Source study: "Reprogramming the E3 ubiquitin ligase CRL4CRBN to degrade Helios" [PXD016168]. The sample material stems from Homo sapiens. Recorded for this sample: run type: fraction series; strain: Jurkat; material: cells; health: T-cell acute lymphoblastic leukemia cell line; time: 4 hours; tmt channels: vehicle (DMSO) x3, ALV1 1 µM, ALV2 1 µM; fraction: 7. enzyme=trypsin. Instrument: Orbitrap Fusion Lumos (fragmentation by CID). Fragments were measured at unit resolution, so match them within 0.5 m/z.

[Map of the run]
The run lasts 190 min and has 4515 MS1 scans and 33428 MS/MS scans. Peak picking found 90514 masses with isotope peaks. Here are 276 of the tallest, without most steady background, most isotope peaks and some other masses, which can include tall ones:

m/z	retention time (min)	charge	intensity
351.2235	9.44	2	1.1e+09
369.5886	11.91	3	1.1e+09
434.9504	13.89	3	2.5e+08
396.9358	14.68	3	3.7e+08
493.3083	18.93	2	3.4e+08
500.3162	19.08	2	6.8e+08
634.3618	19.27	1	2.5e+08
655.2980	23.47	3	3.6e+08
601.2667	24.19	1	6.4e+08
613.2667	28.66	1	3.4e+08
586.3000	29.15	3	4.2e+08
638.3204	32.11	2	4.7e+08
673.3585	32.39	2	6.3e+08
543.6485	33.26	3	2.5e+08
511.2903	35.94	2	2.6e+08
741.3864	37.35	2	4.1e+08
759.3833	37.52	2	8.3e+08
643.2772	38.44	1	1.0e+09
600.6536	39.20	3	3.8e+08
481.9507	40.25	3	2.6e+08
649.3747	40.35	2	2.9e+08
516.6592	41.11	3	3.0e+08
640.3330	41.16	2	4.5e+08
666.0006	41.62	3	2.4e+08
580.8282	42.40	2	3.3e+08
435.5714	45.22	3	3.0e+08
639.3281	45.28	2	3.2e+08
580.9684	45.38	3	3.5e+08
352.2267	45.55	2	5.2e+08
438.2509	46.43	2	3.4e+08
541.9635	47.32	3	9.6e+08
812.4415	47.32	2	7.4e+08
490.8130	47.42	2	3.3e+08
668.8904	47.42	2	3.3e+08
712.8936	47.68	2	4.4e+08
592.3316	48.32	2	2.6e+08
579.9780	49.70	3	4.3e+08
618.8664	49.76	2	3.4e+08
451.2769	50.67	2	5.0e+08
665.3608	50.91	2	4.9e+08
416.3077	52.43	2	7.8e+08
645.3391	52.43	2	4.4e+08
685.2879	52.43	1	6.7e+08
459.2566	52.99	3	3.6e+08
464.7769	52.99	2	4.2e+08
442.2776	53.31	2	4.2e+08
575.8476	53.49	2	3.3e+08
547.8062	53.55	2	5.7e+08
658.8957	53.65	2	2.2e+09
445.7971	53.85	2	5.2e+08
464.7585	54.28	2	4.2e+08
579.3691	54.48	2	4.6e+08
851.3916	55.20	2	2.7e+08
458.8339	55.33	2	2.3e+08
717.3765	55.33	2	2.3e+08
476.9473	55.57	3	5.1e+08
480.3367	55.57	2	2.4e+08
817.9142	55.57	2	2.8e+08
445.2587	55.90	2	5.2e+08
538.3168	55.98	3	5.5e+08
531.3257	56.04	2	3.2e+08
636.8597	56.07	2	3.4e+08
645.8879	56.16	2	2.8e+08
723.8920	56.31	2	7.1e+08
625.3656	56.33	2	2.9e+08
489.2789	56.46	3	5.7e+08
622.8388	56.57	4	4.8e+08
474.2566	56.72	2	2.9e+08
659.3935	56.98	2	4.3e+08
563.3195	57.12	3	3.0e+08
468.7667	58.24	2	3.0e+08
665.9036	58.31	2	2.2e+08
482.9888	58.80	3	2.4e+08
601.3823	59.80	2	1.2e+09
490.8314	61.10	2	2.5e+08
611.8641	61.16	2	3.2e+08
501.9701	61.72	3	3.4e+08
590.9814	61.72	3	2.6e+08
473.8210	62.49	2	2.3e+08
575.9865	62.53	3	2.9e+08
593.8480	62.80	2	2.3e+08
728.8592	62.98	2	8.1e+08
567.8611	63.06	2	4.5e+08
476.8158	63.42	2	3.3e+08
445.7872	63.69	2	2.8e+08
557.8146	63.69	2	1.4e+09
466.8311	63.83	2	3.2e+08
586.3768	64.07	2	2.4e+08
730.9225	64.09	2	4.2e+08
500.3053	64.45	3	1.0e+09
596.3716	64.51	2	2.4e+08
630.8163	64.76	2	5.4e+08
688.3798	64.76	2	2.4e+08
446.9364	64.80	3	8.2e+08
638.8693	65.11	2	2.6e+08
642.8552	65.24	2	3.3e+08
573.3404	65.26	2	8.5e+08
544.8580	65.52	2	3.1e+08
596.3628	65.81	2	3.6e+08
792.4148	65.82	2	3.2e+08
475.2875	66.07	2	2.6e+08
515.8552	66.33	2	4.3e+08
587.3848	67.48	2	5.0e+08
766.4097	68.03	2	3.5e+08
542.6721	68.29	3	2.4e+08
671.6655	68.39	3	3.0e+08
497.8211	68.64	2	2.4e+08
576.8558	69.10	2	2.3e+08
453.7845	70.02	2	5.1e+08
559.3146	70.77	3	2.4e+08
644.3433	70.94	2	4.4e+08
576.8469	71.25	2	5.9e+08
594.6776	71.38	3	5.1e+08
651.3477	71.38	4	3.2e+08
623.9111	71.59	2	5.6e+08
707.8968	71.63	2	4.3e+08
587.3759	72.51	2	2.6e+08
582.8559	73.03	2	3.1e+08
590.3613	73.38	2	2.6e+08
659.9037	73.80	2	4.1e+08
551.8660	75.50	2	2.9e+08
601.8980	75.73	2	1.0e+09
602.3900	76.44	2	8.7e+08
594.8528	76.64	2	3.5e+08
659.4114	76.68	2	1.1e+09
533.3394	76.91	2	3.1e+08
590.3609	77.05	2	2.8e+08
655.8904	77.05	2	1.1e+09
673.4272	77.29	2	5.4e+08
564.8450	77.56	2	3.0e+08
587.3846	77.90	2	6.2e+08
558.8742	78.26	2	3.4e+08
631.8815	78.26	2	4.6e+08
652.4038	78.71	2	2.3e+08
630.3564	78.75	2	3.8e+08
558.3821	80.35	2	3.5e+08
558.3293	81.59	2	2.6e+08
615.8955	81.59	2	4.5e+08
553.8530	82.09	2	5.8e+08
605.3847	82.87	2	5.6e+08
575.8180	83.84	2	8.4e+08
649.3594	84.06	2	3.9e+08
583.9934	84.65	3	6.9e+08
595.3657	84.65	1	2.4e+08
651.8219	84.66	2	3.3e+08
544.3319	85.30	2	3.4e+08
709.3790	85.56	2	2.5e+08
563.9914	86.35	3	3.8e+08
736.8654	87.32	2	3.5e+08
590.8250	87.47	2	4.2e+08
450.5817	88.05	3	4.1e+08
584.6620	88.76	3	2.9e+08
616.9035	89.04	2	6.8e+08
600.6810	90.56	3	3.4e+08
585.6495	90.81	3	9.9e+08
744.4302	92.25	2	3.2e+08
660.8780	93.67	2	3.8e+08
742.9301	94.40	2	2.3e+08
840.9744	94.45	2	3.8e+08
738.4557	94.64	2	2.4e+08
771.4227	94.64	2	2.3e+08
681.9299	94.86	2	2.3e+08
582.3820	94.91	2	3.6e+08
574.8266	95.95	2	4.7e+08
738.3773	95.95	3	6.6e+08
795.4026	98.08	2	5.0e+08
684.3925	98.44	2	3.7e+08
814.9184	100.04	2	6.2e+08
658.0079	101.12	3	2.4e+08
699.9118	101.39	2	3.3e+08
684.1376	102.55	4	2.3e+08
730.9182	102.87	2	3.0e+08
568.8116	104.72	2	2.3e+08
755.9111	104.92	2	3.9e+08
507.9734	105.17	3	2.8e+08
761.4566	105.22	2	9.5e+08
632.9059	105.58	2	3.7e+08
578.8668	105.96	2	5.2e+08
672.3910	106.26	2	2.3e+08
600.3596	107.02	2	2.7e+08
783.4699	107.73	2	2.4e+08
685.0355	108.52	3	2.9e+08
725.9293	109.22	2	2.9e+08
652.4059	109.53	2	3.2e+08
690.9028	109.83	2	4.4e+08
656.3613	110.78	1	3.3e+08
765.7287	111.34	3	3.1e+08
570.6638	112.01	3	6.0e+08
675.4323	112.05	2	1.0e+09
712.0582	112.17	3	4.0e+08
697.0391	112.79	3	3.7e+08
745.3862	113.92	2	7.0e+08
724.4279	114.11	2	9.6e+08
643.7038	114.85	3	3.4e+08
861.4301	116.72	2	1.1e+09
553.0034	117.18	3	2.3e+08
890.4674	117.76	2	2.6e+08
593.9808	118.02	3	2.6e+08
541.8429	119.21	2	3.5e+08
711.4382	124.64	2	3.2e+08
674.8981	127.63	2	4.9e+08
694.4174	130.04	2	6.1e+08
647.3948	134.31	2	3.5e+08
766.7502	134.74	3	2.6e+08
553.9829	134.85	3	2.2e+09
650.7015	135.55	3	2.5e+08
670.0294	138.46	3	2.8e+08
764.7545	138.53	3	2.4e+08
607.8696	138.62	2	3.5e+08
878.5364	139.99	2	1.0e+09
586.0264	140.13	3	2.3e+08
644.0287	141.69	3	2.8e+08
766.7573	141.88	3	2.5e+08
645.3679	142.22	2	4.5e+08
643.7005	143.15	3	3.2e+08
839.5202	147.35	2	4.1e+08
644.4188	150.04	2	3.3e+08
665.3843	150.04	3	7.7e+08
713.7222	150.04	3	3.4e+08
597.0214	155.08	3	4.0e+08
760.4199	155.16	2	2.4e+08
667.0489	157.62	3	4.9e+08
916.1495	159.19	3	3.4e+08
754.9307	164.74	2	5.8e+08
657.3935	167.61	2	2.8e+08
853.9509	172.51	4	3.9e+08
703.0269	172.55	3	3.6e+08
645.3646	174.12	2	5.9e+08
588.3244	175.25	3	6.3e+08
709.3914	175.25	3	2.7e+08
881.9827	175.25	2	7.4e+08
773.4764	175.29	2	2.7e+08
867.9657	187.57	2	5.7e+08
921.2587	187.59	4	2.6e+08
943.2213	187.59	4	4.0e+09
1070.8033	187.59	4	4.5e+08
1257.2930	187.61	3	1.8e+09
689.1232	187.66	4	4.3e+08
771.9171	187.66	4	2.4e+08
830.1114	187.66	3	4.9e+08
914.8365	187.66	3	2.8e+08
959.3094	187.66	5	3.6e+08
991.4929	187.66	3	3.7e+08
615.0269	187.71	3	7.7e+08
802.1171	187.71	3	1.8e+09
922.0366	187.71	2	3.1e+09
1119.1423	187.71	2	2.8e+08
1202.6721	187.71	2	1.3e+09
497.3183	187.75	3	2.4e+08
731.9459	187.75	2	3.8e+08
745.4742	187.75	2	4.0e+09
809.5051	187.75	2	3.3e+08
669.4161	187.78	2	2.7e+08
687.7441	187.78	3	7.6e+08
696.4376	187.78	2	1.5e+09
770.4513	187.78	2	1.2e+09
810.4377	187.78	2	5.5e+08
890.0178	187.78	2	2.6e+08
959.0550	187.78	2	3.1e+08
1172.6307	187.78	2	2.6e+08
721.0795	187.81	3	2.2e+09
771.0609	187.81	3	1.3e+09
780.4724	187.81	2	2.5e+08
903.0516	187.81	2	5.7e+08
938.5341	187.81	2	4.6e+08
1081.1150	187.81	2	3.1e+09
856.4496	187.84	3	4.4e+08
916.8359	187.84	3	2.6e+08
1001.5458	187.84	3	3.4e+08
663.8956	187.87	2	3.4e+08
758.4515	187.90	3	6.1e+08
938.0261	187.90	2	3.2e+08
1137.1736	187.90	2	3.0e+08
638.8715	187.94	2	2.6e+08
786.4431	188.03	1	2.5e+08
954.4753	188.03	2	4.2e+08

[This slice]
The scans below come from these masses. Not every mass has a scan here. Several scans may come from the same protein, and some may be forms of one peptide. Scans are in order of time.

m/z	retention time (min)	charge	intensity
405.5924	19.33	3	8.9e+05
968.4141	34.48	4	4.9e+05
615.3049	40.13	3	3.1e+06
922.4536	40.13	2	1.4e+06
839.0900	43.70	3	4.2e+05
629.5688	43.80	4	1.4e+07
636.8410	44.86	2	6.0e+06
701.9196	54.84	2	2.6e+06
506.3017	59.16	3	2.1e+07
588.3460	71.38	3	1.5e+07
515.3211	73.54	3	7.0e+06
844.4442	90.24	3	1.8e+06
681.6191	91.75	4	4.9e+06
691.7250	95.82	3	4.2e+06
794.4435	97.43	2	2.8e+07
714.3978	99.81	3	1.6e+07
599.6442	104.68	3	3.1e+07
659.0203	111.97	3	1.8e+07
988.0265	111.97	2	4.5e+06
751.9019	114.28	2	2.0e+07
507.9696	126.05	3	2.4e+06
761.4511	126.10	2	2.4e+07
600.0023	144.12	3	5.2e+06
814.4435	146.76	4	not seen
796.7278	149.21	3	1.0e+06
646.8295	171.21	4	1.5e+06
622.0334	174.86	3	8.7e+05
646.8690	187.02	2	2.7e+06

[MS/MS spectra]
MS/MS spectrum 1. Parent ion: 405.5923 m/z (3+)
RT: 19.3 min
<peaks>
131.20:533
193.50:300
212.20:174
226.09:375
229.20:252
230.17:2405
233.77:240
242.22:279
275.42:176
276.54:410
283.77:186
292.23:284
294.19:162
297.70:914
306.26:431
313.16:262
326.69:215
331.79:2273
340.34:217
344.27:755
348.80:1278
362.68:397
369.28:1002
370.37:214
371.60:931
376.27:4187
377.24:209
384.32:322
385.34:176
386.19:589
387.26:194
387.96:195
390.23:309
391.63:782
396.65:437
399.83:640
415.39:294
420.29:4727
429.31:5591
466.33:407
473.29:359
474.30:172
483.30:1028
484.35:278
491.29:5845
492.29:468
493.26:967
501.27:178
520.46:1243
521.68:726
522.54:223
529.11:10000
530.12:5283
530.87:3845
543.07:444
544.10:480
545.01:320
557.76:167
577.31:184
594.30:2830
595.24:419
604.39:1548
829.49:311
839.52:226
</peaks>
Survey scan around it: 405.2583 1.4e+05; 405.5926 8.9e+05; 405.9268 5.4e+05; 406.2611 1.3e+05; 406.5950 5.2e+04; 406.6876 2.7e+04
Assignments:
376.27 → y1 +K[TMT6plex]
829.49 → y6
415.39 → y6++
386.19 → b1 +[TMT6plex]-R
839.52 → b6
420.29 → b6++
371.60 → y5++ or b5++
377.24 → y1 isotope
387.26 → b1 isotope
Candidate: [TMT6plex]-RSTPAPK[TMT6plex] [55%] or [TMT6plex]-RSPPATK[TMT6plex] [25%]
More than one peptide fits the precursor and some of the fragments.

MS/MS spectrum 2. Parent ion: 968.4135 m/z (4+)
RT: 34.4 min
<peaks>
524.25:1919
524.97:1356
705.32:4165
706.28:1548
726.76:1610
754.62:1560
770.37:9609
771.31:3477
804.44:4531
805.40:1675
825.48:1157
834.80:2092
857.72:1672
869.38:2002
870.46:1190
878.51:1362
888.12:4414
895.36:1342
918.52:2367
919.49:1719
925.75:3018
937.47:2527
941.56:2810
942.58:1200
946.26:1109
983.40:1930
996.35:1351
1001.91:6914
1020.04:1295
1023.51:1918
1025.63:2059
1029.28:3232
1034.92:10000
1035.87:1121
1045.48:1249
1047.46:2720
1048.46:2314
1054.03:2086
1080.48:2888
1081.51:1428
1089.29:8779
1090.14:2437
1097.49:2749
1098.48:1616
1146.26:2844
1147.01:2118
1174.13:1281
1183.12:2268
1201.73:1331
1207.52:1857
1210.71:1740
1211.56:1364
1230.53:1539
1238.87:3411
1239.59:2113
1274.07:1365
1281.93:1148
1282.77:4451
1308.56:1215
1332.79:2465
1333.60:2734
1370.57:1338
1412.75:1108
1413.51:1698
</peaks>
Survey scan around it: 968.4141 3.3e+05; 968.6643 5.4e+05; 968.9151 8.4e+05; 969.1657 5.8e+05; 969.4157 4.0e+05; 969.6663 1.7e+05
Assignments:
770.37 → y6
869.38 → y7 +V
983.40 → y8 +N
1097.49 → y9 +N
1370.57 → y11 +C[Carbamidomethyl]L
1089.29 → y18++
1146.26 → y19++ +N
1238.87 → y21++ +GQ
1332.79 → y23++ +TS
1412.75 → y24++ +C[Carbamidomethyl]
705.32 → b4
804.44 → b5 +V
918.52 → b6 +N
1047.46 → b7 +E
1207.52 → b8 +C[Carbamidomethyl]
1308.56 → b9 +T
925.75 → b22+++
706.28 → b4 isotope
771.31 → y6 isotope
805.40 → b5 isotope
870.46 → y7 isotope
919.49 → b6 isotope
1098.48 → y9 isotope
Candidate: [TMT6plex]-VC[Carbamidomethyl]TDVNEC[Carbamidomethyl]TSGQNPC[Carbamidomethyl]HSSTHC[Carbamidomethyl]LNNVGSYQC[Carbamidomethyl]R [99%]

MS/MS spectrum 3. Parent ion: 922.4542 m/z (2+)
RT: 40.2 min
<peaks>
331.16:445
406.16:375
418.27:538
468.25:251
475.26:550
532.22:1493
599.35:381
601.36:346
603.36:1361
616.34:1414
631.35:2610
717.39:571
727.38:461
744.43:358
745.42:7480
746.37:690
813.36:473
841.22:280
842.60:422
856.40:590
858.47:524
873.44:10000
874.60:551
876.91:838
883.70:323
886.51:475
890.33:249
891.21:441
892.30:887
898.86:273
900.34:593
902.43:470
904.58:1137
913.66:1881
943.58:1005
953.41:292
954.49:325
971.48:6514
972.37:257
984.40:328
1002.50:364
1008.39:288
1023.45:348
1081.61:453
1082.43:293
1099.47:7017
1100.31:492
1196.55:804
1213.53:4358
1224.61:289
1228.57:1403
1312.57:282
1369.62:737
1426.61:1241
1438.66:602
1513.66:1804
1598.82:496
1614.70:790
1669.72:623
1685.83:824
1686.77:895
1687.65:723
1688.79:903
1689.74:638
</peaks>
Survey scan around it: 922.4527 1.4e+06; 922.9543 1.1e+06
Assignments:
406.16 → y3 +C[Carbamidomethyl]AR
616.34 → y5 +PI
873.44 → y7 +PC[Carbamidomethyl]
1002.50 → y8 +E
1099.47 → y9 +P
1213.53 → y10 +N
1312.57 → y11 +V
1369.62 → y12 +G
1426.61 → y13 +G
1513.66 → y14 +S
331.16 → b1 +[TMT6plex]-T
418.27 → b2 +S
475.26 → b3 +G
532.22 → b4 +G
631.35 → b5 +V
745.42 → b6 +N
971.48 → b8 +PE
1228.57 → b10 +PC[Carbamidomethyl]
1438.66 → b12 +PI
1598.82 → b13 +C[Carbamidomethyl]
1669.72 → b14 +A
599.35 → y5-NH3
856.40 → y7-NH3
984.40 → y8-H2O
1081.61 → y9-H2O
1196.55 → y10-NH3
727.38 → b6-H2O
953.41 → b8-H2O
954.49 → b8-NH3
603.36 → a5
717.39 → a6
943.58 → a8
913.66 → parent-H2O++
746.37 → b6 isotope
874.60 → y7 isotope
972.37 → b8 isotope
1100.31 → y9 isotope
Candidate: [TMT6plex]-TSGGVNPEPC[Carbamidomethyl]PIC[Carbamidomethyl]AR [99%]

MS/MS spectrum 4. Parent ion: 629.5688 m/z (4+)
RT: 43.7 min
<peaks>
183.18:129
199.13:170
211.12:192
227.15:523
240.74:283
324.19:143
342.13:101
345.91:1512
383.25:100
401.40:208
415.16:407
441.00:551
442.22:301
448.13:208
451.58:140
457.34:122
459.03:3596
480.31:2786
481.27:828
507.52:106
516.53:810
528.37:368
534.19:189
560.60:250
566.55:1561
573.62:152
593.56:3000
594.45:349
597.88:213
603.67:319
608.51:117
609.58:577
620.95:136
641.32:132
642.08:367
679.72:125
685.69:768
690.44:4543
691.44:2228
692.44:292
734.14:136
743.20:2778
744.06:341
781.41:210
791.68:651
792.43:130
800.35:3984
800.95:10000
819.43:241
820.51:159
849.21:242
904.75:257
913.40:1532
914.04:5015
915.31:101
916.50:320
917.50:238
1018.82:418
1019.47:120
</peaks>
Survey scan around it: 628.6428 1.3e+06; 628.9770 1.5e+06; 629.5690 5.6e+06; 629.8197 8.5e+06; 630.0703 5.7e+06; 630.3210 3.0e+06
Assignments:
480.31 → y4
240.74 → y4++
690.44 → y6 +PL
345.91 → y6++
819.43 → y7 +E
916.50 → y8 +P
459.03 → y8++
516.53 → y9++ +D
642.08 → b10++
685.69 → b11++ +S
743.20 → b12++ +D
800.35 → b13++ +D
849.21 → b14++ +P
913.40 → b15++ +E
1018.82 → b17++ +PL
593.56 → y5 or b9++
481.27 → y4 isotope
691.44 → y6 isotope
820.51 → y7 isotope
917.50 → y8 isotope
Candidate: [TMT6plex]-PFRPASEGNPSDDPEPLPAHR [99%]

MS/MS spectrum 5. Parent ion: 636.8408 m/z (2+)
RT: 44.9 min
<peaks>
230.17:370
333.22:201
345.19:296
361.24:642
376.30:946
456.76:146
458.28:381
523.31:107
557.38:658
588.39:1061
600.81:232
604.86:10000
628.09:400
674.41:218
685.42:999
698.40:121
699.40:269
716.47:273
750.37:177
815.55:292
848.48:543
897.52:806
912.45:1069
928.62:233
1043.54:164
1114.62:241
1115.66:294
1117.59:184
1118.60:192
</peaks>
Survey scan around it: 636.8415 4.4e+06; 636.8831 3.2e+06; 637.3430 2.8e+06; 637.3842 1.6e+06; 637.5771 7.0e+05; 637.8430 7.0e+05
Assignments: no assignments
Candidate: no peptide assigned

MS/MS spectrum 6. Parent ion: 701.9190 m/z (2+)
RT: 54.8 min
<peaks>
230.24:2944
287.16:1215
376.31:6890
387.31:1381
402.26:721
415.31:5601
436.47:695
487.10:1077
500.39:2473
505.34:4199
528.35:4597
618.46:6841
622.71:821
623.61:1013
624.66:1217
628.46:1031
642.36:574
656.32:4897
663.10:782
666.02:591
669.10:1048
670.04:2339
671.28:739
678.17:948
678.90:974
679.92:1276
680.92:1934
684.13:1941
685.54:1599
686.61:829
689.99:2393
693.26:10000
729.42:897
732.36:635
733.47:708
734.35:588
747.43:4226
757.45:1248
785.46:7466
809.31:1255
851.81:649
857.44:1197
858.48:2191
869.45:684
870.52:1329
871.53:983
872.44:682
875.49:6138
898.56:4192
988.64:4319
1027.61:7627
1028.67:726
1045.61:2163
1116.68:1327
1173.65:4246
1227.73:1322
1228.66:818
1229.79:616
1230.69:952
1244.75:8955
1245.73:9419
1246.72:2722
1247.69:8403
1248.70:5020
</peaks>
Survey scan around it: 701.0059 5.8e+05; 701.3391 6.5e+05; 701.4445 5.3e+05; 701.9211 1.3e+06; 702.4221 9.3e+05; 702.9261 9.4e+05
Assignments:
376.31 → y1 +K[TMT6plex]
505.34 → y2 +E
618.46 → y3 +L
747.43 → y4 +E
875.49 → y5 +Q
988.64 → y6 +I
1116.68 → y7 +Q
287.16 → b1 +[TMT6plex]-G
415.31 → b2 +Q
528.35 → b3 +I
656.32 → b4 +Q
785.46 → b5 +E
898.56 → b6 +L
1027.61 → b7 +E
729.42 → y4-H2O
857.44 → y5-H2O
858.48 → y5-NH3
387.31 → a2
500.39 → a3
628.46 → a4
757.45 → a5
870.52 → a6
693.26 → parent-H2O++
1028.67 → b7 isotope
Candidate: [TMT6plex]-GQIQELEK[TMT6plex] [99%]

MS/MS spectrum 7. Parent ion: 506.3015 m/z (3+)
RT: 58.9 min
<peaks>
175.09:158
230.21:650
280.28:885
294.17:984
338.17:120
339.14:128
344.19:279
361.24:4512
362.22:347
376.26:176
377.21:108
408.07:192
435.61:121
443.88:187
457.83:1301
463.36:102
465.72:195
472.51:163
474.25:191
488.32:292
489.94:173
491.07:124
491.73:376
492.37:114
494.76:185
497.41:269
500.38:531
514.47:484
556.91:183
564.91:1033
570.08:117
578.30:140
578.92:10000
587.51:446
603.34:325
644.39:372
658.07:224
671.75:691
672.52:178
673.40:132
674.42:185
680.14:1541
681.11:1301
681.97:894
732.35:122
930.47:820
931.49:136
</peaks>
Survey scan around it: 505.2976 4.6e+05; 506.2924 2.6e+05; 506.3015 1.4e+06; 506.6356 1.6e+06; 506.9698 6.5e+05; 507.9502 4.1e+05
Assignments:
361.24 → y2 +WR
603.34 → y4 +IE
930.47 → y7 +PTE
587.51 → b1 +[TMT6plex]-K[TMT6plex]
294.17 → b1++
457.83 → b4++ +PTE
514.47 → b5++ +I
578.92 → b6++ +E
671.75 → b7++ +W
344.19 → y2-NH3
500.38 → parent-H2O+++
362.22 → y2 isotope
931.49 → y7 isotope
Candidate: [TMT6plex]-K[TMT6plex]PTEIEWR [99%]

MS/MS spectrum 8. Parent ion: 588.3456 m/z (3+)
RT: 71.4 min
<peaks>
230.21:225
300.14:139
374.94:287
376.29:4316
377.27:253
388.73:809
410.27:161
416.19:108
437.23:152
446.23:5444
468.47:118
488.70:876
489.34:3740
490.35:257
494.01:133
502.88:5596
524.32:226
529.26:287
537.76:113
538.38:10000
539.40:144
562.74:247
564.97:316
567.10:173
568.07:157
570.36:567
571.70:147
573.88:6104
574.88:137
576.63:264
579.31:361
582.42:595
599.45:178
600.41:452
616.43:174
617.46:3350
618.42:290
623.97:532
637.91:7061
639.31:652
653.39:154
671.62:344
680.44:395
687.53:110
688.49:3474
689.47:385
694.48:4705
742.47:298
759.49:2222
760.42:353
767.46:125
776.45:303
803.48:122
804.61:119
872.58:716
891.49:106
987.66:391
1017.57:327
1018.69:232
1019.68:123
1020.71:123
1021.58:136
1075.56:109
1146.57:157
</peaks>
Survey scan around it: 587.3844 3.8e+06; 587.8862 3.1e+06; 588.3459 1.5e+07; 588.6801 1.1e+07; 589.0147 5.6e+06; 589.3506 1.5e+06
Assignments:
376.29 → y1 +K[TMT6plex]
489.34 → y2 +L
617.46 → y3 +Q
688.49 → y4 +A
759.49 → y5 +A
872.58 → y6 +L
987.66 → y7 +D
562.74 → y8++ +H
639.31 → b5
776.45 → b6 +H
388.73 → b6++
891.49 → b7 +D
446.23 → b7++
502.88 → b8++ +L
1075.56 → b9 +A
538.38 → b9++
573.88 → b10++ +A
637.91 → b11++ +Q
694.48 → b12++ +L
600.41 → y3-NH3
742.47 → y5-NH3
529.26 → b9-H2O++
564.97 → b10-H2O++
582.42 → parent-H2O+++
377.27 → y1 isotope
490.35 → y2 isotope
618.42 → y3 isotope
689.47 → y4 isotope
760.42 → y5 isotope
Candidate: [TMT6plex]-PGPSAHDLAAQLK[TMT6plex] [99%]

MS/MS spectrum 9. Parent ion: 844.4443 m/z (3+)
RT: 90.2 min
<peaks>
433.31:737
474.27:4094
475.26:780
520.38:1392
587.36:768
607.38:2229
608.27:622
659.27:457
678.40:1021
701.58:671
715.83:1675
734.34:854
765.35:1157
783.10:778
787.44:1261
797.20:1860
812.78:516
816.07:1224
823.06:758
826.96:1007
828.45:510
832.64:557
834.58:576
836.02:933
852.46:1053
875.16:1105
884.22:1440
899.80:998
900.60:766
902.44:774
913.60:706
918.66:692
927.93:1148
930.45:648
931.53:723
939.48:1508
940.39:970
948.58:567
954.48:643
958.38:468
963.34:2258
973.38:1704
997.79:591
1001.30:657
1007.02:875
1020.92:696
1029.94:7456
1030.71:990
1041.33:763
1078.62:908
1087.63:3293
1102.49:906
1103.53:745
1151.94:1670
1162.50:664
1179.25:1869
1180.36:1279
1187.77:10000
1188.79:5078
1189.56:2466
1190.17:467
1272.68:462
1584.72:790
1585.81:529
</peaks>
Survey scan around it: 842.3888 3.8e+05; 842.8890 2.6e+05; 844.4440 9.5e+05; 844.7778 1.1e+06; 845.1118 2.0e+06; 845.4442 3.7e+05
Assignments:
433.31 → y2 +GK[TMT6plex]
520.38 → y3 +S
607.38 → y4 +S
678.40 → y5 +A
765.35 → y6 +S
852.46 → y7 +S
939.48 → y8 +S
1102.49 → y9 +Y
1272.68 → y11 +GL
1584.72 → y14 +PSQ
899.80 → y16++ +GR
973.38 → y17++ +F
1029.94 → y18++ +L
474.27 → b2 +[TMT6plex]-ED
587.36 → b3 +L
734.34 → b4 +F
715.83 → b11++
797.20 → b12++ +Y
884.22 → b14++ +SS
927.93 → b15++ +S
963.34 → b16++ +A
1078.62 → b19++ +SSG
930.45 → b6-NH3
875.16 → b14-H2O++
475.26 → b2 isotope
940.39 → y8 isotope
1103.53 → y9 isotope
1585.81 → y14 isotope
Candidate: [TMT6plex]-EDLFGRPSQGLYSSSASSGK[TMT6plex] [99%]

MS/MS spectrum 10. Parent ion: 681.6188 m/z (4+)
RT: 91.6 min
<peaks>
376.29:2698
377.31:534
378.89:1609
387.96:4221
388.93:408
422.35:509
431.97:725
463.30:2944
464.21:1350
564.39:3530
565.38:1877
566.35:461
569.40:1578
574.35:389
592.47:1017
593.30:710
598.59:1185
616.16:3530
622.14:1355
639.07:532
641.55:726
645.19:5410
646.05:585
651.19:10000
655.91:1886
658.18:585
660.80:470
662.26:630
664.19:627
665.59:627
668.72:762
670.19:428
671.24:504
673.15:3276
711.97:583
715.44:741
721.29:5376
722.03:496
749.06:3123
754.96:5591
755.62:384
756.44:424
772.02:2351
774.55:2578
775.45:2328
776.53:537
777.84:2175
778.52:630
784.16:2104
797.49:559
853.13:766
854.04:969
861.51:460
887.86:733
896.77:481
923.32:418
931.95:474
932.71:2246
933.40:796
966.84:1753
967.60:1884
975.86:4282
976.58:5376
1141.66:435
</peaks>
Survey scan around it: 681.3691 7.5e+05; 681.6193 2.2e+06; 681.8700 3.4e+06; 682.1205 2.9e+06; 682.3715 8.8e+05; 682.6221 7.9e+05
Assignments:
376.29 → y1 +K[TMT6plex]
463.30 → y2 +S
564.39 → y3 +T
774.55 → y5 +PL
387.96 → y5++
861.51 → y6 +S
932.71 → y7 +A
853.13 → b13++
931.95 → b15++ +SA
975.86 → b16++ +S
377.31 → y1 isotope
Candidate: [TMT6plex]-VNFQIHHEGGENISASPLTSK[TMT6plex] [90%]

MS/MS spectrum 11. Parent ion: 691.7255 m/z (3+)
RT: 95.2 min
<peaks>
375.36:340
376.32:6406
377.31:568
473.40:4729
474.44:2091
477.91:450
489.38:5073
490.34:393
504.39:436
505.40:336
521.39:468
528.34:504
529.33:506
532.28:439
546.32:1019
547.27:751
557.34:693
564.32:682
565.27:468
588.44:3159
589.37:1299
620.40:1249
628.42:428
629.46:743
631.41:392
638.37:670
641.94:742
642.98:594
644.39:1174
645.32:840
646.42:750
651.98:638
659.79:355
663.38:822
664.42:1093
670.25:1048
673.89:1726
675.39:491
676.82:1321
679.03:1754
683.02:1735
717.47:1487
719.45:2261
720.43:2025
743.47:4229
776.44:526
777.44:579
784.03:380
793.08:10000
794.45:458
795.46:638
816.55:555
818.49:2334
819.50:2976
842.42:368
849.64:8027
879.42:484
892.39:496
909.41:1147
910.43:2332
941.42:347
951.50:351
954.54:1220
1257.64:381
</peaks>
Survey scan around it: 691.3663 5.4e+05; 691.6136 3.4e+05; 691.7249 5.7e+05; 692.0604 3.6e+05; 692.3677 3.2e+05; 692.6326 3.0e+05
Assignments:
376.32 → y1 +K[TMT6plex]
489.38 → y2 +L
588.44 → y3 +V
717.47 → y4 +E
816.55 → y5 +V
473.40 → y6++ +E
638.37 → y10++
557.34 → b3 +[TMT6plex]-QAQ
644.39 → b4 +S
954.54 → b8
477.91 → b8++
521.39 → b9++ +S
1257.64 → b11 +SE
679.03 → b12++ +V
743.47 → b13++ +E
793.08 → b14++ +V
849.64 → b15++ +L
620.40 → b11-H2O++
784.03 → b14-H2O++
529.33 → a3
377.31 → y1 isotope
490.34 → y2 isotope
589.37 → y3 isotope
Candidate: [TMT6plex]-QAQSPGGVSSEVEVLK[TMT6plex] [99%]

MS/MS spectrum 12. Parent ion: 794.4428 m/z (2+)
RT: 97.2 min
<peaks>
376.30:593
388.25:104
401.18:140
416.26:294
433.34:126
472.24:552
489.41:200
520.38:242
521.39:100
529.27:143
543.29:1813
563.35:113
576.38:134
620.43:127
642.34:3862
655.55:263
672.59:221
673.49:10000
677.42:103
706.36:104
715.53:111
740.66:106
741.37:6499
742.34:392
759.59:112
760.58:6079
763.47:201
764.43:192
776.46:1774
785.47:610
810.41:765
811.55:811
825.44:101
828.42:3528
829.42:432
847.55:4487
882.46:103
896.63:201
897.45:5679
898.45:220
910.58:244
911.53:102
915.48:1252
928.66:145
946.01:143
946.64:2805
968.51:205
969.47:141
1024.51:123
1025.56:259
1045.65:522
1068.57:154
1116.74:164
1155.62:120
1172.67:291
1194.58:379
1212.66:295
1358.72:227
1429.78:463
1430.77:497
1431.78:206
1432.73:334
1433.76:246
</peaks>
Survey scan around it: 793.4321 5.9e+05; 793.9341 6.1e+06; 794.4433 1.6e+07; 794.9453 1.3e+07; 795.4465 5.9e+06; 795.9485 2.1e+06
Assignments:
376.30 → y1 +K[TMT6plex]
489.41 → y2 +L
673.49 → y4 +PS
760.58 → y5 +S
847.55 → y6 +S
946.64 → y7 +V
1045.65 → y8 +V
472.24 → b5
543.29 → b6 +A
642.34 → b7 +V
741.37 → b8 +V
828.42 → b9 +S
915.48 → b10 +S
1212.66 → b13 +PSL
655.55 → y4-H2O
810.41 → b9-H2O
897.45 → b10-H2O
1194.58 → b13-H2O
785.47 → parent-H2O++
742.34 → b8 isotope
829.42 → b9 isotope
898.45 → b10-H2O isotope
Candidate: [Acetyl]-AASEAAVVSSPSLK[TMT6plex] [99%]

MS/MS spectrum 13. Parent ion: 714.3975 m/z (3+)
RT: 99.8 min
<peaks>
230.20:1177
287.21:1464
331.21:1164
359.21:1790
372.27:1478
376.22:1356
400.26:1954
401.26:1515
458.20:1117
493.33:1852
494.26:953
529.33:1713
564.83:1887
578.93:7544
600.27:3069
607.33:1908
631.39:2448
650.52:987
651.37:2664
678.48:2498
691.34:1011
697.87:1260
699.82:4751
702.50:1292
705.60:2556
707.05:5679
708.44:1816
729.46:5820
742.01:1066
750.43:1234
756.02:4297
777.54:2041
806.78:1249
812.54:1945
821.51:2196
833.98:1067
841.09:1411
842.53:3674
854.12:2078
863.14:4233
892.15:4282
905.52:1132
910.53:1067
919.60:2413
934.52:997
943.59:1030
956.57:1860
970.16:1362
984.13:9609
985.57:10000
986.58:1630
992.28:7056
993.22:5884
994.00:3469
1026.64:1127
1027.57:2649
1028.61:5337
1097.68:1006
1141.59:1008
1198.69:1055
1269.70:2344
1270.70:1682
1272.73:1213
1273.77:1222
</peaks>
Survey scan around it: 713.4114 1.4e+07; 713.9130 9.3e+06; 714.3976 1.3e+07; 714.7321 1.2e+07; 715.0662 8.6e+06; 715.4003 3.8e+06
Assignments:
631.39 → y5
985.57 → y9
493.33 → y9++
1141.59 → y10 +R
1198.69 → y11 +G
650.52 → y12++ +T
707.05 → y13++ +L
892.15 → y17++
359.21 → b1 +[TMT6plex]-E
458.20 → b2 +V
529.33 → b3 +A
729.46 → b5 +AE
943.59 → b7 +LT
578.93 → b9++ +GR
691.34 → b12++ +PGA
756.02 → b13++ +E
812.54 → b14++ +L
863.14 → b15++ +T
919.60 → b16++ +L
984.13 → b17++ +E
854.12 → b15-H2O++
910.53 → b16-H2O++
331.21 → a1
400.26 → y3-NH3 or y11+++
600.27 → y11++ or b4
842.53 → b6 or y16++
708.44 → parent-H2O+++
986.58 → y9 isotope
Candidate: [TMT6plex]-EVAAELTGRPGAELTLER [99%]

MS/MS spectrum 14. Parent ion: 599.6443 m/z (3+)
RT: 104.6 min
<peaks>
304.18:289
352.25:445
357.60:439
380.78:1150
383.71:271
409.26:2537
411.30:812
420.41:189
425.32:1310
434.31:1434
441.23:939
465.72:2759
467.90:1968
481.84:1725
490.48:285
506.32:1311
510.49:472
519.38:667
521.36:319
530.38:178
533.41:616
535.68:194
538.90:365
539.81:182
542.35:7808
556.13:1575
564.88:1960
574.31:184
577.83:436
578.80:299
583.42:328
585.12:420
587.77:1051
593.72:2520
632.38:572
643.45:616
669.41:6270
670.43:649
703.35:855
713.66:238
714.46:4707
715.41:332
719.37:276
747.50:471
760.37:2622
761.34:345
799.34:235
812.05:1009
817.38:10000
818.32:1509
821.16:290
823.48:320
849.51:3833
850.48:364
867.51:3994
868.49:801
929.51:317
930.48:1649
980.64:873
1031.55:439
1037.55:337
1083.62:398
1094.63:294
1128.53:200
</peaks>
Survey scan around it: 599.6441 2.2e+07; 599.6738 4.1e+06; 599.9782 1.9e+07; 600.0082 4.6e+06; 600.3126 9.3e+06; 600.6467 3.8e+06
Assignments:
304.18 → y2 +ER
441.23 → y3 +H
703.35 → y5 +FD
352.25 → y5++
760.37 → y6 +G
380.78 → y6++
817.38 → y7 +G
409.26 → y7++
930.48 → y8 +I
465.72 → y8++
1031.55 → y9 +T
1128.53 → y10 +P
564.88 → y10++
506.32 → b2 +[TMT6plex]-YI
669.41 → b3 +Y
867.51 → b5 +PT
434.31 → b5++
980.64 → b6 +I
1037.55 → b7 +G
519.38 → b7++
1094.63 → b8 +G
747.50 → b11++ +FDH
812.05 → b12++ +E
799.34 → y7-H2O
849.51 → b5-H2O
481.84 → b6-H2O++
538.90 → b8-H2O++
556.13 → y4 or y10-H2O++
593.72 → parent-H2O+++
670.43 → b3 isotope
761.34 → y6 isotope
818.32 → y7 isotope
850.48 → b5-H2O isotope
868.49 → b5 isotope
Candidate: [TMT6plex]-YIYPTIGGFDHER [99%]

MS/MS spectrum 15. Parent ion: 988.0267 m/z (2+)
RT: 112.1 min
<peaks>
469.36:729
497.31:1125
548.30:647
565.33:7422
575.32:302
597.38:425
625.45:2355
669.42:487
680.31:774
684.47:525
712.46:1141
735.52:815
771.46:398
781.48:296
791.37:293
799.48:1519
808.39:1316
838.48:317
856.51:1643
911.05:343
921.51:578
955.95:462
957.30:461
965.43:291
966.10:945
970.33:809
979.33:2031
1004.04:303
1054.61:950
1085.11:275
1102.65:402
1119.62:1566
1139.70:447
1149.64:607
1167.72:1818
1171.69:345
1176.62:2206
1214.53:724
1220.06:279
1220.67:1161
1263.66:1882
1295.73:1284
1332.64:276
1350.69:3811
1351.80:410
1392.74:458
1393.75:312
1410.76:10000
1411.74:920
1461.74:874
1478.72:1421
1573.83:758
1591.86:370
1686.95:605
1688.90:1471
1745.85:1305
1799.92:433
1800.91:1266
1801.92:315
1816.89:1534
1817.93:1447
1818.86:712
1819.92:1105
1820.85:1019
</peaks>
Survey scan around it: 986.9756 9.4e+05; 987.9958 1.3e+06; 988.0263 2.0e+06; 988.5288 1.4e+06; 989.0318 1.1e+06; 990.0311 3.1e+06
Assignments:
565.33 → y4
680.31 → y5 +D
808.39 → y6 +Q
921.51 → y7 +I
1119.62 → y9 +PT
1176.62 → y10 +G
1263.66 → y11 +S
1350.69 → y12 +S
1478.72 → y13 +Q
1591.86 → y14 +I
1688.90 → y15 +P
497.31 → b3 +[TMT6plex]-GPI
625.45 → b4 +Q
712.46 → b5 +S
799.48 → b6 +S
856.51 → b7 +G
1054.61 → b9 +PT
1167.72 → b10 +I
1295.73 → b11 +Q
1410.76 → b12 +D
1686.95 → b14 +YL
1800.91 → b15 +N
548.30 → y4-NH3
791.37 → y6-NH3
1102.65 → y9-NH3
1332.64 → y12-H2O
1461.74 → y13-NH3
781.48 → b6-H2O
838.48 → b7-H2O
1149.64 → b10-H2O
1392.74 → b12-H2O
469.36 → a3
597.38 → a4
684.47 → a5
771.46 → a6
1139.70 → a10
979.33 → parent-H2O++
1351.80 → y12 isotope
1411.74 → b12 isotope
1801.92 → b15 isotope
Candidate: [TMT6plex]-GPIQSSGPTIQDYLNR [99%]

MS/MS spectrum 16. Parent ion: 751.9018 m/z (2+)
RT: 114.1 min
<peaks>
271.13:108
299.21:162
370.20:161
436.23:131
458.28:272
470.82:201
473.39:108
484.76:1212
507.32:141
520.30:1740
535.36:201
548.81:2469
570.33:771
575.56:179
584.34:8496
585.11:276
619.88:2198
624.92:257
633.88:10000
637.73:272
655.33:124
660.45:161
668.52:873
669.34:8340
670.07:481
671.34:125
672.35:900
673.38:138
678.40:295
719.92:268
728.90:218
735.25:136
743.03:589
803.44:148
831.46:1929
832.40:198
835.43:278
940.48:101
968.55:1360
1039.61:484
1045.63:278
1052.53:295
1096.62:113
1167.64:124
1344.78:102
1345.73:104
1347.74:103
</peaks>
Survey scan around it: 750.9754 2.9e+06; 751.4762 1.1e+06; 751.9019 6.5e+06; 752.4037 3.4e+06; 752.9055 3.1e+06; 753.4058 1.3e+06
Assignments:
535.36 → y6
672.35 → y7 +H
835.43 → y8 +Y
1045.63 → y10 +PL
458.28 → b2 +[TMT6plex]-NN
668.52 → b4 +PL
831.46 → b5 +Y
968.55 → b6 +H
484.76 → b6++
1039.61 → b7 +A
520.30 → b7++
1096.62 → b8 +G
548.81 → b8++
1167.64 → b9 +A
584.34 → b9++
633.88 → b10++ +V
669.34 → b11++ +A
743.03 → parent-H2O++
673.38 → y7 isotope
832.40 → b5 isotope
Candidate: [TMT6plex]-NNPLYHAGAVAF [99%]

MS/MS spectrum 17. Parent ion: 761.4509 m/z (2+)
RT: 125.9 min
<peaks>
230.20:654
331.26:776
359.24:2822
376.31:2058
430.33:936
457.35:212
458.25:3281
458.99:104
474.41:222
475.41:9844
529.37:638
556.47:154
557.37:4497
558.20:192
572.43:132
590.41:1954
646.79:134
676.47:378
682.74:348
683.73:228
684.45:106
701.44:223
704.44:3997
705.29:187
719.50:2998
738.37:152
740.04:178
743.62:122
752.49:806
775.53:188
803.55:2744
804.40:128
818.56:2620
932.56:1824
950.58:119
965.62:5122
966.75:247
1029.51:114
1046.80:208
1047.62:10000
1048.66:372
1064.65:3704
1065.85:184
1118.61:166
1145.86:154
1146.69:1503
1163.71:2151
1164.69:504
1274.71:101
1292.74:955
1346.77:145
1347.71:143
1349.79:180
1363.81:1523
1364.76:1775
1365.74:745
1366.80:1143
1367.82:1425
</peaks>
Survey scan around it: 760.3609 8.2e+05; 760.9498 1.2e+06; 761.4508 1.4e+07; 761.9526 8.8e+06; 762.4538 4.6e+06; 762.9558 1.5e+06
Assignments:
376.31 → y1 +K[TMT6plex]
475.41 → y2 +V
590.41 → y3 +D
719.50 → y4 +E
818.56 → y5 +V
965.62 → y6 +F
1064.65 → y7 +V
1163.71 → y8 +V
359.24 → b1 +[TMT6plex]-E
458.25 → b2 +V
557.37 → b3 +V
704.44 → b4 +F
803.55 → b5 +V
932.56 → b6 +E
1047.62 → b7 +D
1146.69 → b8 +V
457.35 → y2-H2O
701.44 → y4-H2O
474.41 → y6-H2O++
331.26 → a1
430.33 → a2
529.37 → a3
676.47 → a4
752.49 → parent-H2O++
558.20 → b3 isotope
705.29 → b4 isotope
804.40 → b5 isotope
966.75 → y6 isotope
1048.66 → b7 isotope
1164.69 → y8 isotope
Candidate: [TMT6plex]-EVVFVEDVK[TMT6plex] [99%]

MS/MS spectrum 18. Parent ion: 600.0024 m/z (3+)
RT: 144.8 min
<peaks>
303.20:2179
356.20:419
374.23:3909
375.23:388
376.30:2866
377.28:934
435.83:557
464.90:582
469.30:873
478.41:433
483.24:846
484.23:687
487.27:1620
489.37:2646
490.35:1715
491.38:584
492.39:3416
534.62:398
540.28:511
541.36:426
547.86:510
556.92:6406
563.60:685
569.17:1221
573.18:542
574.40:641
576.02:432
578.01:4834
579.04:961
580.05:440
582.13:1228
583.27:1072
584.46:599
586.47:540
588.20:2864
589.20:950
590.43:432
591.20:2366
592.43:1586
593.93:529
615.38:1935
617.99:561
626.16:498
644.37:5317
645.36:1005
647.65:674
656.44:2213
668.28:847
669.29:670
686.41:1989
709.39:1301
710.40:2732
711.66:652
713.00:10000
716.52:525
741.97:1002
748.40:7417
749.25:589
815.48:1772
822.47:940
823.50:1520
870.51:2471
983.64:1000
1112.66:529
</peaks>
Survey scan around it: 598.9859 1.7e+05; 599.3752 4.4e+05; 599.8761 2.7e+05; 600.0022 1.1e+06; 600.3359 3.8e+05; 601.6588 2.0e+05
Assignments:
303.20 → y2 +QR
374.23 → y3 +A
487.27 → y4 +L
615.38 → y5 +Q
686.41 → y6 +A
815.48 → y7 +E
464.90 → y8++ +I
578.01 → y10++ +PE
644.37 → b4
870.51 → b6 +PE
983.64 → b7 +I
492.39 → b7++
1112.66 → b8 +E
556.92 → b8++
656.44 → b10++ +AQ
713.00 → b11++ +L
748.40 → b12++ +A
356.20 → y3-H2O
469.30 → y4-H2O
547.86 → b8-H2O++
375.23 → y3 isotope
645.36 → b4 isotope
Candidate: [TMT6plex]-AETLPEIEAQLAQR [99%]

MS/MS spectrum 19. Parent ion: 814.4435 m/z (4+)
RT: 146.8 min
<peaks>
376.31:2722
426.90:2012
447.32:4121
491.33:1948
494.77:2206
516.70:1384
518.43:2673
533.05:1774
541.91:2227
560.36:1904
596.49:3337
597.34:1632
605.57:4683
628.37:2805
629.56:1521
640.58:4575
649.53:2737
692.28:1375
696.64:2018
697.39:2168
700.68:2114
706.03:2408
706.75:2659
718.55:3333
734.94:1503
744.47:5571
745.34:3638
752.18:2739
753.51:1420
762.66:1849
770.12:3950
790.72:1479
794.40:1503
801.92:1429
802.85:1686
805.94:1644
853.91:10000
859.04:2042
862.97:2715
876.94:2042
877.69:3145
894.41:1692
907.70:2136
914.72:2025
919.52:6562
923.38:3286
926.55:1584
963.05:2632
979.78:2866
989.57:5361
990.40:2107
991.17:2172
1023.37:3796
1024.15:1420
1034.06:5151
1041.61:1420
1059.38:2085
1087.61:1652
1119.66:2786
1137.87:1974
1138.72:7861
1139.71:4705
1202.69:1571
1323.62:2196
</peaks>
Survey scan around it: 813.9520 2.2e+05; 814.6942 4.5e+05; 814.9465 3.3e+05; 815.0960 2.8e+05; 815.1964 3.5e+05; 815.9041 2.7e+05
Assignments:
744.47 → y6
1041.61 → y9 +ALI
1138.72 → y10 +P
752.18 → y13++ +VQH
859.04 → y15++ +VD
923.38 → y16++ +Q
979.78 → y17++ +I
1023.37 → y18++ +S
1137.87 → y20++ +TQ
801.92 → y21+++ +E
596.49 → b3 +[TMT6plex]-QTH
426.90 → b5++ +QQ
491.33 → b6++ +E
541.91 → b7++ +T
649.53 → b9++ +QS
706.03 → b10++ +I
770.12 → b11++ +Q
876.94 → b13++ +VD
926.55 → b14++ +V
1059.38 → b16++ +QH
762.66 → b18+++ +PA
597.34 → b3 isotope
1139.71 → y10 isotope
Candidate: [TMT6plex]-QTHQQETQSIQVDVQHPALIPVLRPY [99%]

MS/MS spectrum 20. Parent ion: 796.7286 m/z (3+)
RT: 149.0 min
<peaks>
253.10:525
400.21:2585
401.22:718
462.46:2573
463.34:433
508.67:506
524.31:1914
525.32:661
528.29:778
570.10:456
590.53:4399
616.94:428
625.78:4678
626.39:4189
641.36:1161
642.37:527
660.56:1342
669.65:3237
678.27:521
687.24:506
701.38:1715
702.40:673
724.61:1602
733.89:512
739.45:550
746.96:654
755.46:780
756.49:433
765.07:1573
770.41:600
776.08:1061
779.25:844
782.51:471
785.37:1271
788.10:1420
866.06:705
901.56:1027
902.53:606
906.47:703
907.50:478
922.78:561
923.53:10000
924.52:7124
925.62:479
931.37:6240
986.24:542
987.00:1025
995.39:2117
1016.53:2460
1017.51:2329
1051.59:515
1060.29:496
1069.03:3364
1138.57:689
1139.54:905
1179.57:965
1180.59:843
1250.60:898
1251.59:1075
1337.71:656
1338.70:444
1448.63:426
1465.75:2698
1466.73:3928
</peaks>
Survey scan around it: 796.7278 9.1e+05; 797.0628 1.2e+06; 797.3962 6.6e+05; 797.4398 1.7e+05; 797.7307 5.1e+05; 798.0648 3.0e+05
Assignments:
253.10 → y2 +PH
400.21 → y3 +F
528.29 → y4 +Q
641.36 → y5 +L
755.46 → y6 +N
923.53 → y8 +PA
462.46 → y8++
1051.59 → y9 +Q
1138.57 → y10 +S
701.38 → b4
901.56 → b6 +SL
1016.53 → b7 +D
1179.57 → b8 +Y
590.53 → b8++
1250.60 → b9 +A
625.78 → b9++
1337.71 → b10 +S
669.65 → b10++
1465.75 → b11 +Q
931.37 → b15++
995.39 → b16++ +Q
906.47 → y8-NH3
770.41 → b5-H2O
616.94 → b9-H2O++
660.56 → b10-H2O++
724.61 → b11-H2O++
986.24 → b16-H2O++
401.22 → y3 isotope
642.37 → y5 isotope
702.40 → b4 isotope
756.49 → y6 isotope
902.53 → b6 isotope
907.50 → y8-NH3 isotope
924.52 → y8 isotope
1180.59 → b8 isotope
1338.70 → b10 isotope
Candidate: [TMT6plex]-NEDLSLDYASQPANLQFPH [99%]

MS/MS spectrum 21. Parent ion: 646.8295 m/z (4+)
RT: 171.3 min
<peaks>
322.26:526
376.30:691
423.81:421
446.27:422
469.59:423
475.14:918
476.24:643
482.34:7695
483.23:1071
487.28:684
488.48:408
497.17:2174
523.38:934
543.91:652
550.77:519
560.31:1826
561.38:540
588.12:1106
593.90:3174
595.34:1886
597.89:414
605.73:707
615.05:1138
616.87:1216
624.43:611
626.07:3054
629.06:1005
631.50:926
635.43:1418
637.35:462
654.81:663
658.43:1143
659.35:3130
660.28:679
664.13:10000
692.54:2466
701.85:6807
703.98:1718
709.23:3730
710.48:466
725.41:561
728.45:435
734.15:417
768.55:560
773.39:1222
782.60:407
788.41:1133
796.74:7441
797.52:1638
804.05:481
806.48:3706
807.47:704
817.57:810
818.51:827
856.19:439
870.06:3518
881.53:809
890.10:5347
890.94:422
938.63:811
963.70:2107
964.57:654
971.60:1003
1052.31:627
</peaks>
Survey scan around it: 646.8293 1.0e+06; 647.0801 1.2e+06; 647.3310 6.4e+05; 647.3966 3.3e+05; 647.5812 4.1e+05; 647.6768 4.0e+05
Assignments:
482.34 → y4
595.34 → y5 +L
635.43 → y10++
703.98 → y11++ +H
768.55 → y12++ +E
890.10 → y14++ +WG
593.90 → y14+++
963.70 → y15++ +F
446.27 → b2 +[TMT6plex]-TD
560.31 → b3 +N
659.35 → b4 +V
806.48 → b5 +F
658.43 → b9++
870.06 → b12++ +FEF
938.63 → b13++ +H
626.07 → b13+++
664.13 → b14+++ +N
701.85 → b15+++ +L
796.74 → b11++ or y13++
483.23 → y4 isotope
561.38 → b3 isotope
660.28 → b4 isotope
807.47 → b5 isotope
Candidate: [TMT6plex]-TDNVFWGEHFEFHNLPPLR [99%]

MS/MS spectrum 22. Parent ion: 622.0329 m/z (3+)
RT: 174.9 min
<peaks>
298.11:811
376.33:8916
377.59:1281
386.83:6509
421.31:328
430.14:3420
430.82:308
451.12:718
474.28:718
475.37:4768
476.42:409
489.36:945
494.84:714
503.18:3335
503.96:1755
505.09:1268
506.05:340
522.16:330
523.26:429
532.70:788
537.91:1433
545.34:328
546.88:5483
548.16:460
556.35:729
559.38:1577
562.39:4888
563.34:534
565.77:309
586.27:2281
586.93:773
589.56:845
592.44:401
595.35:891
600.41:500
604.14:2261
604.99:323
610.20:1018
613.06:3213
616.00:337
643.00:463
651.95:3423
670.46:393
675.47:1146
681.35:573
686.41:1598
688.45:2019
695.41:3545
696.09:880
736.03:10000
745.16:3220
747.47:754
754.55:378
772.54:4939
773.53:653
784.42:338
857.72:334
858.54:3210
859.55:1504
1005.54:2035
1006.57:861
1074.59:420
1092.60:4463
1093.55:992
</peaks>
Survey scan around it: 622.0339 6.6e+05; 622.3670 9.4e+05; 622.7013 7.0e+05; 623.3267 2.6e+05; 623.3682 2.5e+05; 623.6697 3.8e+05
Assignments:
376.33 → y1 +K[TMT6plex]
475.37 → y2 +V
562.39 → y3 +S
675.47 → y4 +L
772.54 → y5 +P
386.83 → y5++
688.45 → b4
858.54 → b6 +GI
1005.54 → b7 +F
503.18 → b7++
1092.60 → b8 +S
546.88 → b8++
595.35 → b9++ +P
651.95 → b10++ +L
695.41 → b11++ +S
745.16 → b12++ +V
545.34 → y3-NH3
754.55 → y5-H2O
670.46 → b4-H2O
1074.59 → b8-H2O
537.91 → b8-H2O++
586.27 → b9-H2O++
643.00 → b10-H2O++
686.41 → b11-H2O++
736.03 → b12-H2O++
430.14 → b6++ or y6++
476.42 → y2 isotope
563.34 → y3 isotope
773.53 → y5 isotope
1093.55 → b8 isotope
Candidate: [TMT6plex]-EETVGIFSPLSVK[TMT6plex] [99%]

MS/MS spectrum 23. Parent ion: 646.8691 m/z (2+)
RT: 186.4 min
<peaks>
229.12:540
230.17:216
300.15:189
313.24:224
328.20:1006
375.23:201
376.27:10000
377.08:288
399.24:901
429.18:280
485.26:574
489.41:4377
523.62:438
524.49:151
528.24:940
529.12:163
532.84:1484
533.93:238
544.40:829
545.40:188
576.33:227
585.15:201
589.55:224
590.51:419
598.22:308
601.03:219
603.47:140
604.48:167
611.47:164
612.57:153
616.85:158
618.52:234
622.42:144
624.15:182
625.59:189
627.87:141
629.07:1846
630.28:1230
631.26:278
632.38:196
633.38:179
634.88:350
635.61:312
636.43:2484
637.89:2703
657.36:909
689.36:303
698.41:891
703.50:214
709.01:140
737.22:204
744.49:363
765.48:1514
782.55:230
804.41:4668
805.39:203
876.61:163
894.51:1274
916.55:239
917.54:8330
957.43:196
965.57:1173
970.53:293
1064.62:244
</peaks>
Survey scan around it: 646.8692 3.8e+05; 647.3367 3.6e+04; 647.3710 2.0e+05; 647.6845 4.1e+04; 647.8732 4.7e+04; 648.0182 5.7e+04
Assignments:
376.27 → y1 +K[TMT6plex]
590.51 → y3 +DV
965.57 → y6 +FVE
1064.62 → y7 +V
532.84 → y7++
229.12 → b2 +EV
328.20 → b3 +V
703.50 → b6 +FVE
917.54 → b8 +DV
637.89 → parent-H2O++
377.08 → y1 isotope
Candidate: EVVFVEDVK[TMT6plex] [40%]

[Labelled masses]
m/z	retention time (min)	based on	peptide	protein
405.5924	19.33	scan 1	[TMT6plex]-RSTPAPK[TMT6plex] (uncertain)	UBR5, if the peptide is right
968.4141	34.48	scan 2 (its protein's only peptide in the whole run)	[TMT6plex]-VC[Carbamidomethyl]TDVNEC[Carbamidomethyl]TSGQNPC[Carbamidomethyl]HSSTHC[Carbamidomethyl]LNNVGSYQC[Carbamidomethyl]R	ADGRE5 (rests on one peptide)
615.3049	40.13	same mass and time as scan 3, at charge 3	[TMT6plex]-TSGGVNPEPC[Carbamidomethyl]PIC[Carbamidomethyl]AR	SHPRH
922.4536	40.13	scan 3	[TMT6plex]-TSGGVNPEPC[Carbamidomethyl]PIC[Carbamidomethyl]AR	SHPRH
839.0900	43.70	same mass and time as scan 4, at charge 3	[TMT6plex]-PFRPASEGNPSDDPEPLPAHR	UBR5
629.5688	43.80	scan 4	[TMT6plex]-PFRPASEGNPSDDPEPLPAHR	UBR5
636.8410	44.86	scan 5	unlabelled	-
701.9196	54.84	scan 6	[TMT6plex]-GQIQELEK[TMT6plex]	CEP250
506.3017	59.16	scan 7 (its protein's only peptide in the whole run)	[TMT6plex]-K[TMT6plex]PTEIEWR	MRPL24 (rests on one peptide)
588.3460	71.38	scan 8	[TMT6plex]-PGPSAHDLAAQLK[TMT6plex]	UBR5
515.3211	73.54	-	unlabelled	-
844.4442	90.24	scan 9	[TMT6plex]-EDLFGRPSQGLYSSSASSGK[TMT6plex]	UBR5
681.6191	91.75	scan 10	[TMT6plex]-VNFQIHHEGGENISASPLTSK[TMT6plex]	NBAS
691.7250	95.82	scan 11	[TMT6plex]-QAQSPGGVSSEVEVLK[TMT6plex]	PPFIA3
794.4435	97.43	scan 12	[Acetyl]-AASEAAVVSSPSLK[TMT6plex]	TRUB1
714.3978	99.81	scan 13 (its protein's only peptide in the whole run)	[TMT6plex]-EVAAELTGRPGAELTLER	VARS2 (rests on one peptide)
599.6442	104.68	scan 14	[TMT6plex]-YIYPTIGGFDHER	NBAS
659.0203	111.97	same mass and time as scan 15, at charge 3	[TMT6plex]-GPIQSSGPTIQDYLNR	FAM133B
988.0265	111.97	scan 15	[TMT6plex]-GPIQSSGPTIQDYLNR	FAM133B
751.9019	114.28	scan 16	[TMT6plex]-NNPLYHAGAVAF	UBR5
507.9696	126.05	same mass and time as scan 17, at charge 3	[TMT6plex]-EVVFVEDVK[TMT6plex]	UBR5
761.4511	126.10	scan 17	[TMT6plex]-EVVFVEDVK[TMT6plex]	UBR5
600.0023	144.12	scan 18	[TMT6plex]-AETLPEIEAQLAQR	PPFIA3
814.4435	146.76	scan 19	[TMT6plex]-QTHQQETQSIQVDVQHPALIPVLRPY	SHPRH
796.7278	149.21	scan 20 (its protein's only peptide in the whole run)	[TMT6plex]-NEDLSLDYASQPANLQFPH	KCTD20 (rests on one peptide)
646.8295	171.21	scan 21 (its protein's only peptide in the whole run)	[TMT6plex]-TDNVFWGEHFEFHNLPPLR	DAB2IP (rests on one peptide)
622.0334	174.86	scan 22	[TMT6plex]-EETVGIFSPLSVK[TMT6plex]	SHPRH
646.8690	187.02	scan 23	EVVFVEDVK[TMT6plex] (only a guess)	UBR5, if the peptide is right

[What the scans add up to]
- Scans 3, 19 and 22: 3 peptides of E3 ubiquitin-protein ligase SHPRH (SHPRH, Q149N8). These scans cover residues 86-98, 282-307 and 1423-1437 of its 1683 residues.
- Scans 4, 8, 9, 16 and 17: 5 peptides of E3 ubiquitin-protein ligase UBR5 (UBR5, O95071). These scans cover residues 538-549, 655-663, 2064-2083, 2137-2149 and 2374-2394 of its 2799 residues. Scans 1 and 23 may belong here too.
- Scans 10 and 14: 2 peptides of NBAS subunit of NRZ tethering complex (NBAS, A2RRP1). These scans cover residues 1369-1389 and 1746-1758 of its 2371 residues.
- Scans 11 and 18: 2 peptides of Liprin-alpha-3 (PPFIA3, O75145). These scans cover residues 139-154 and 368-381 of its 1194 residues.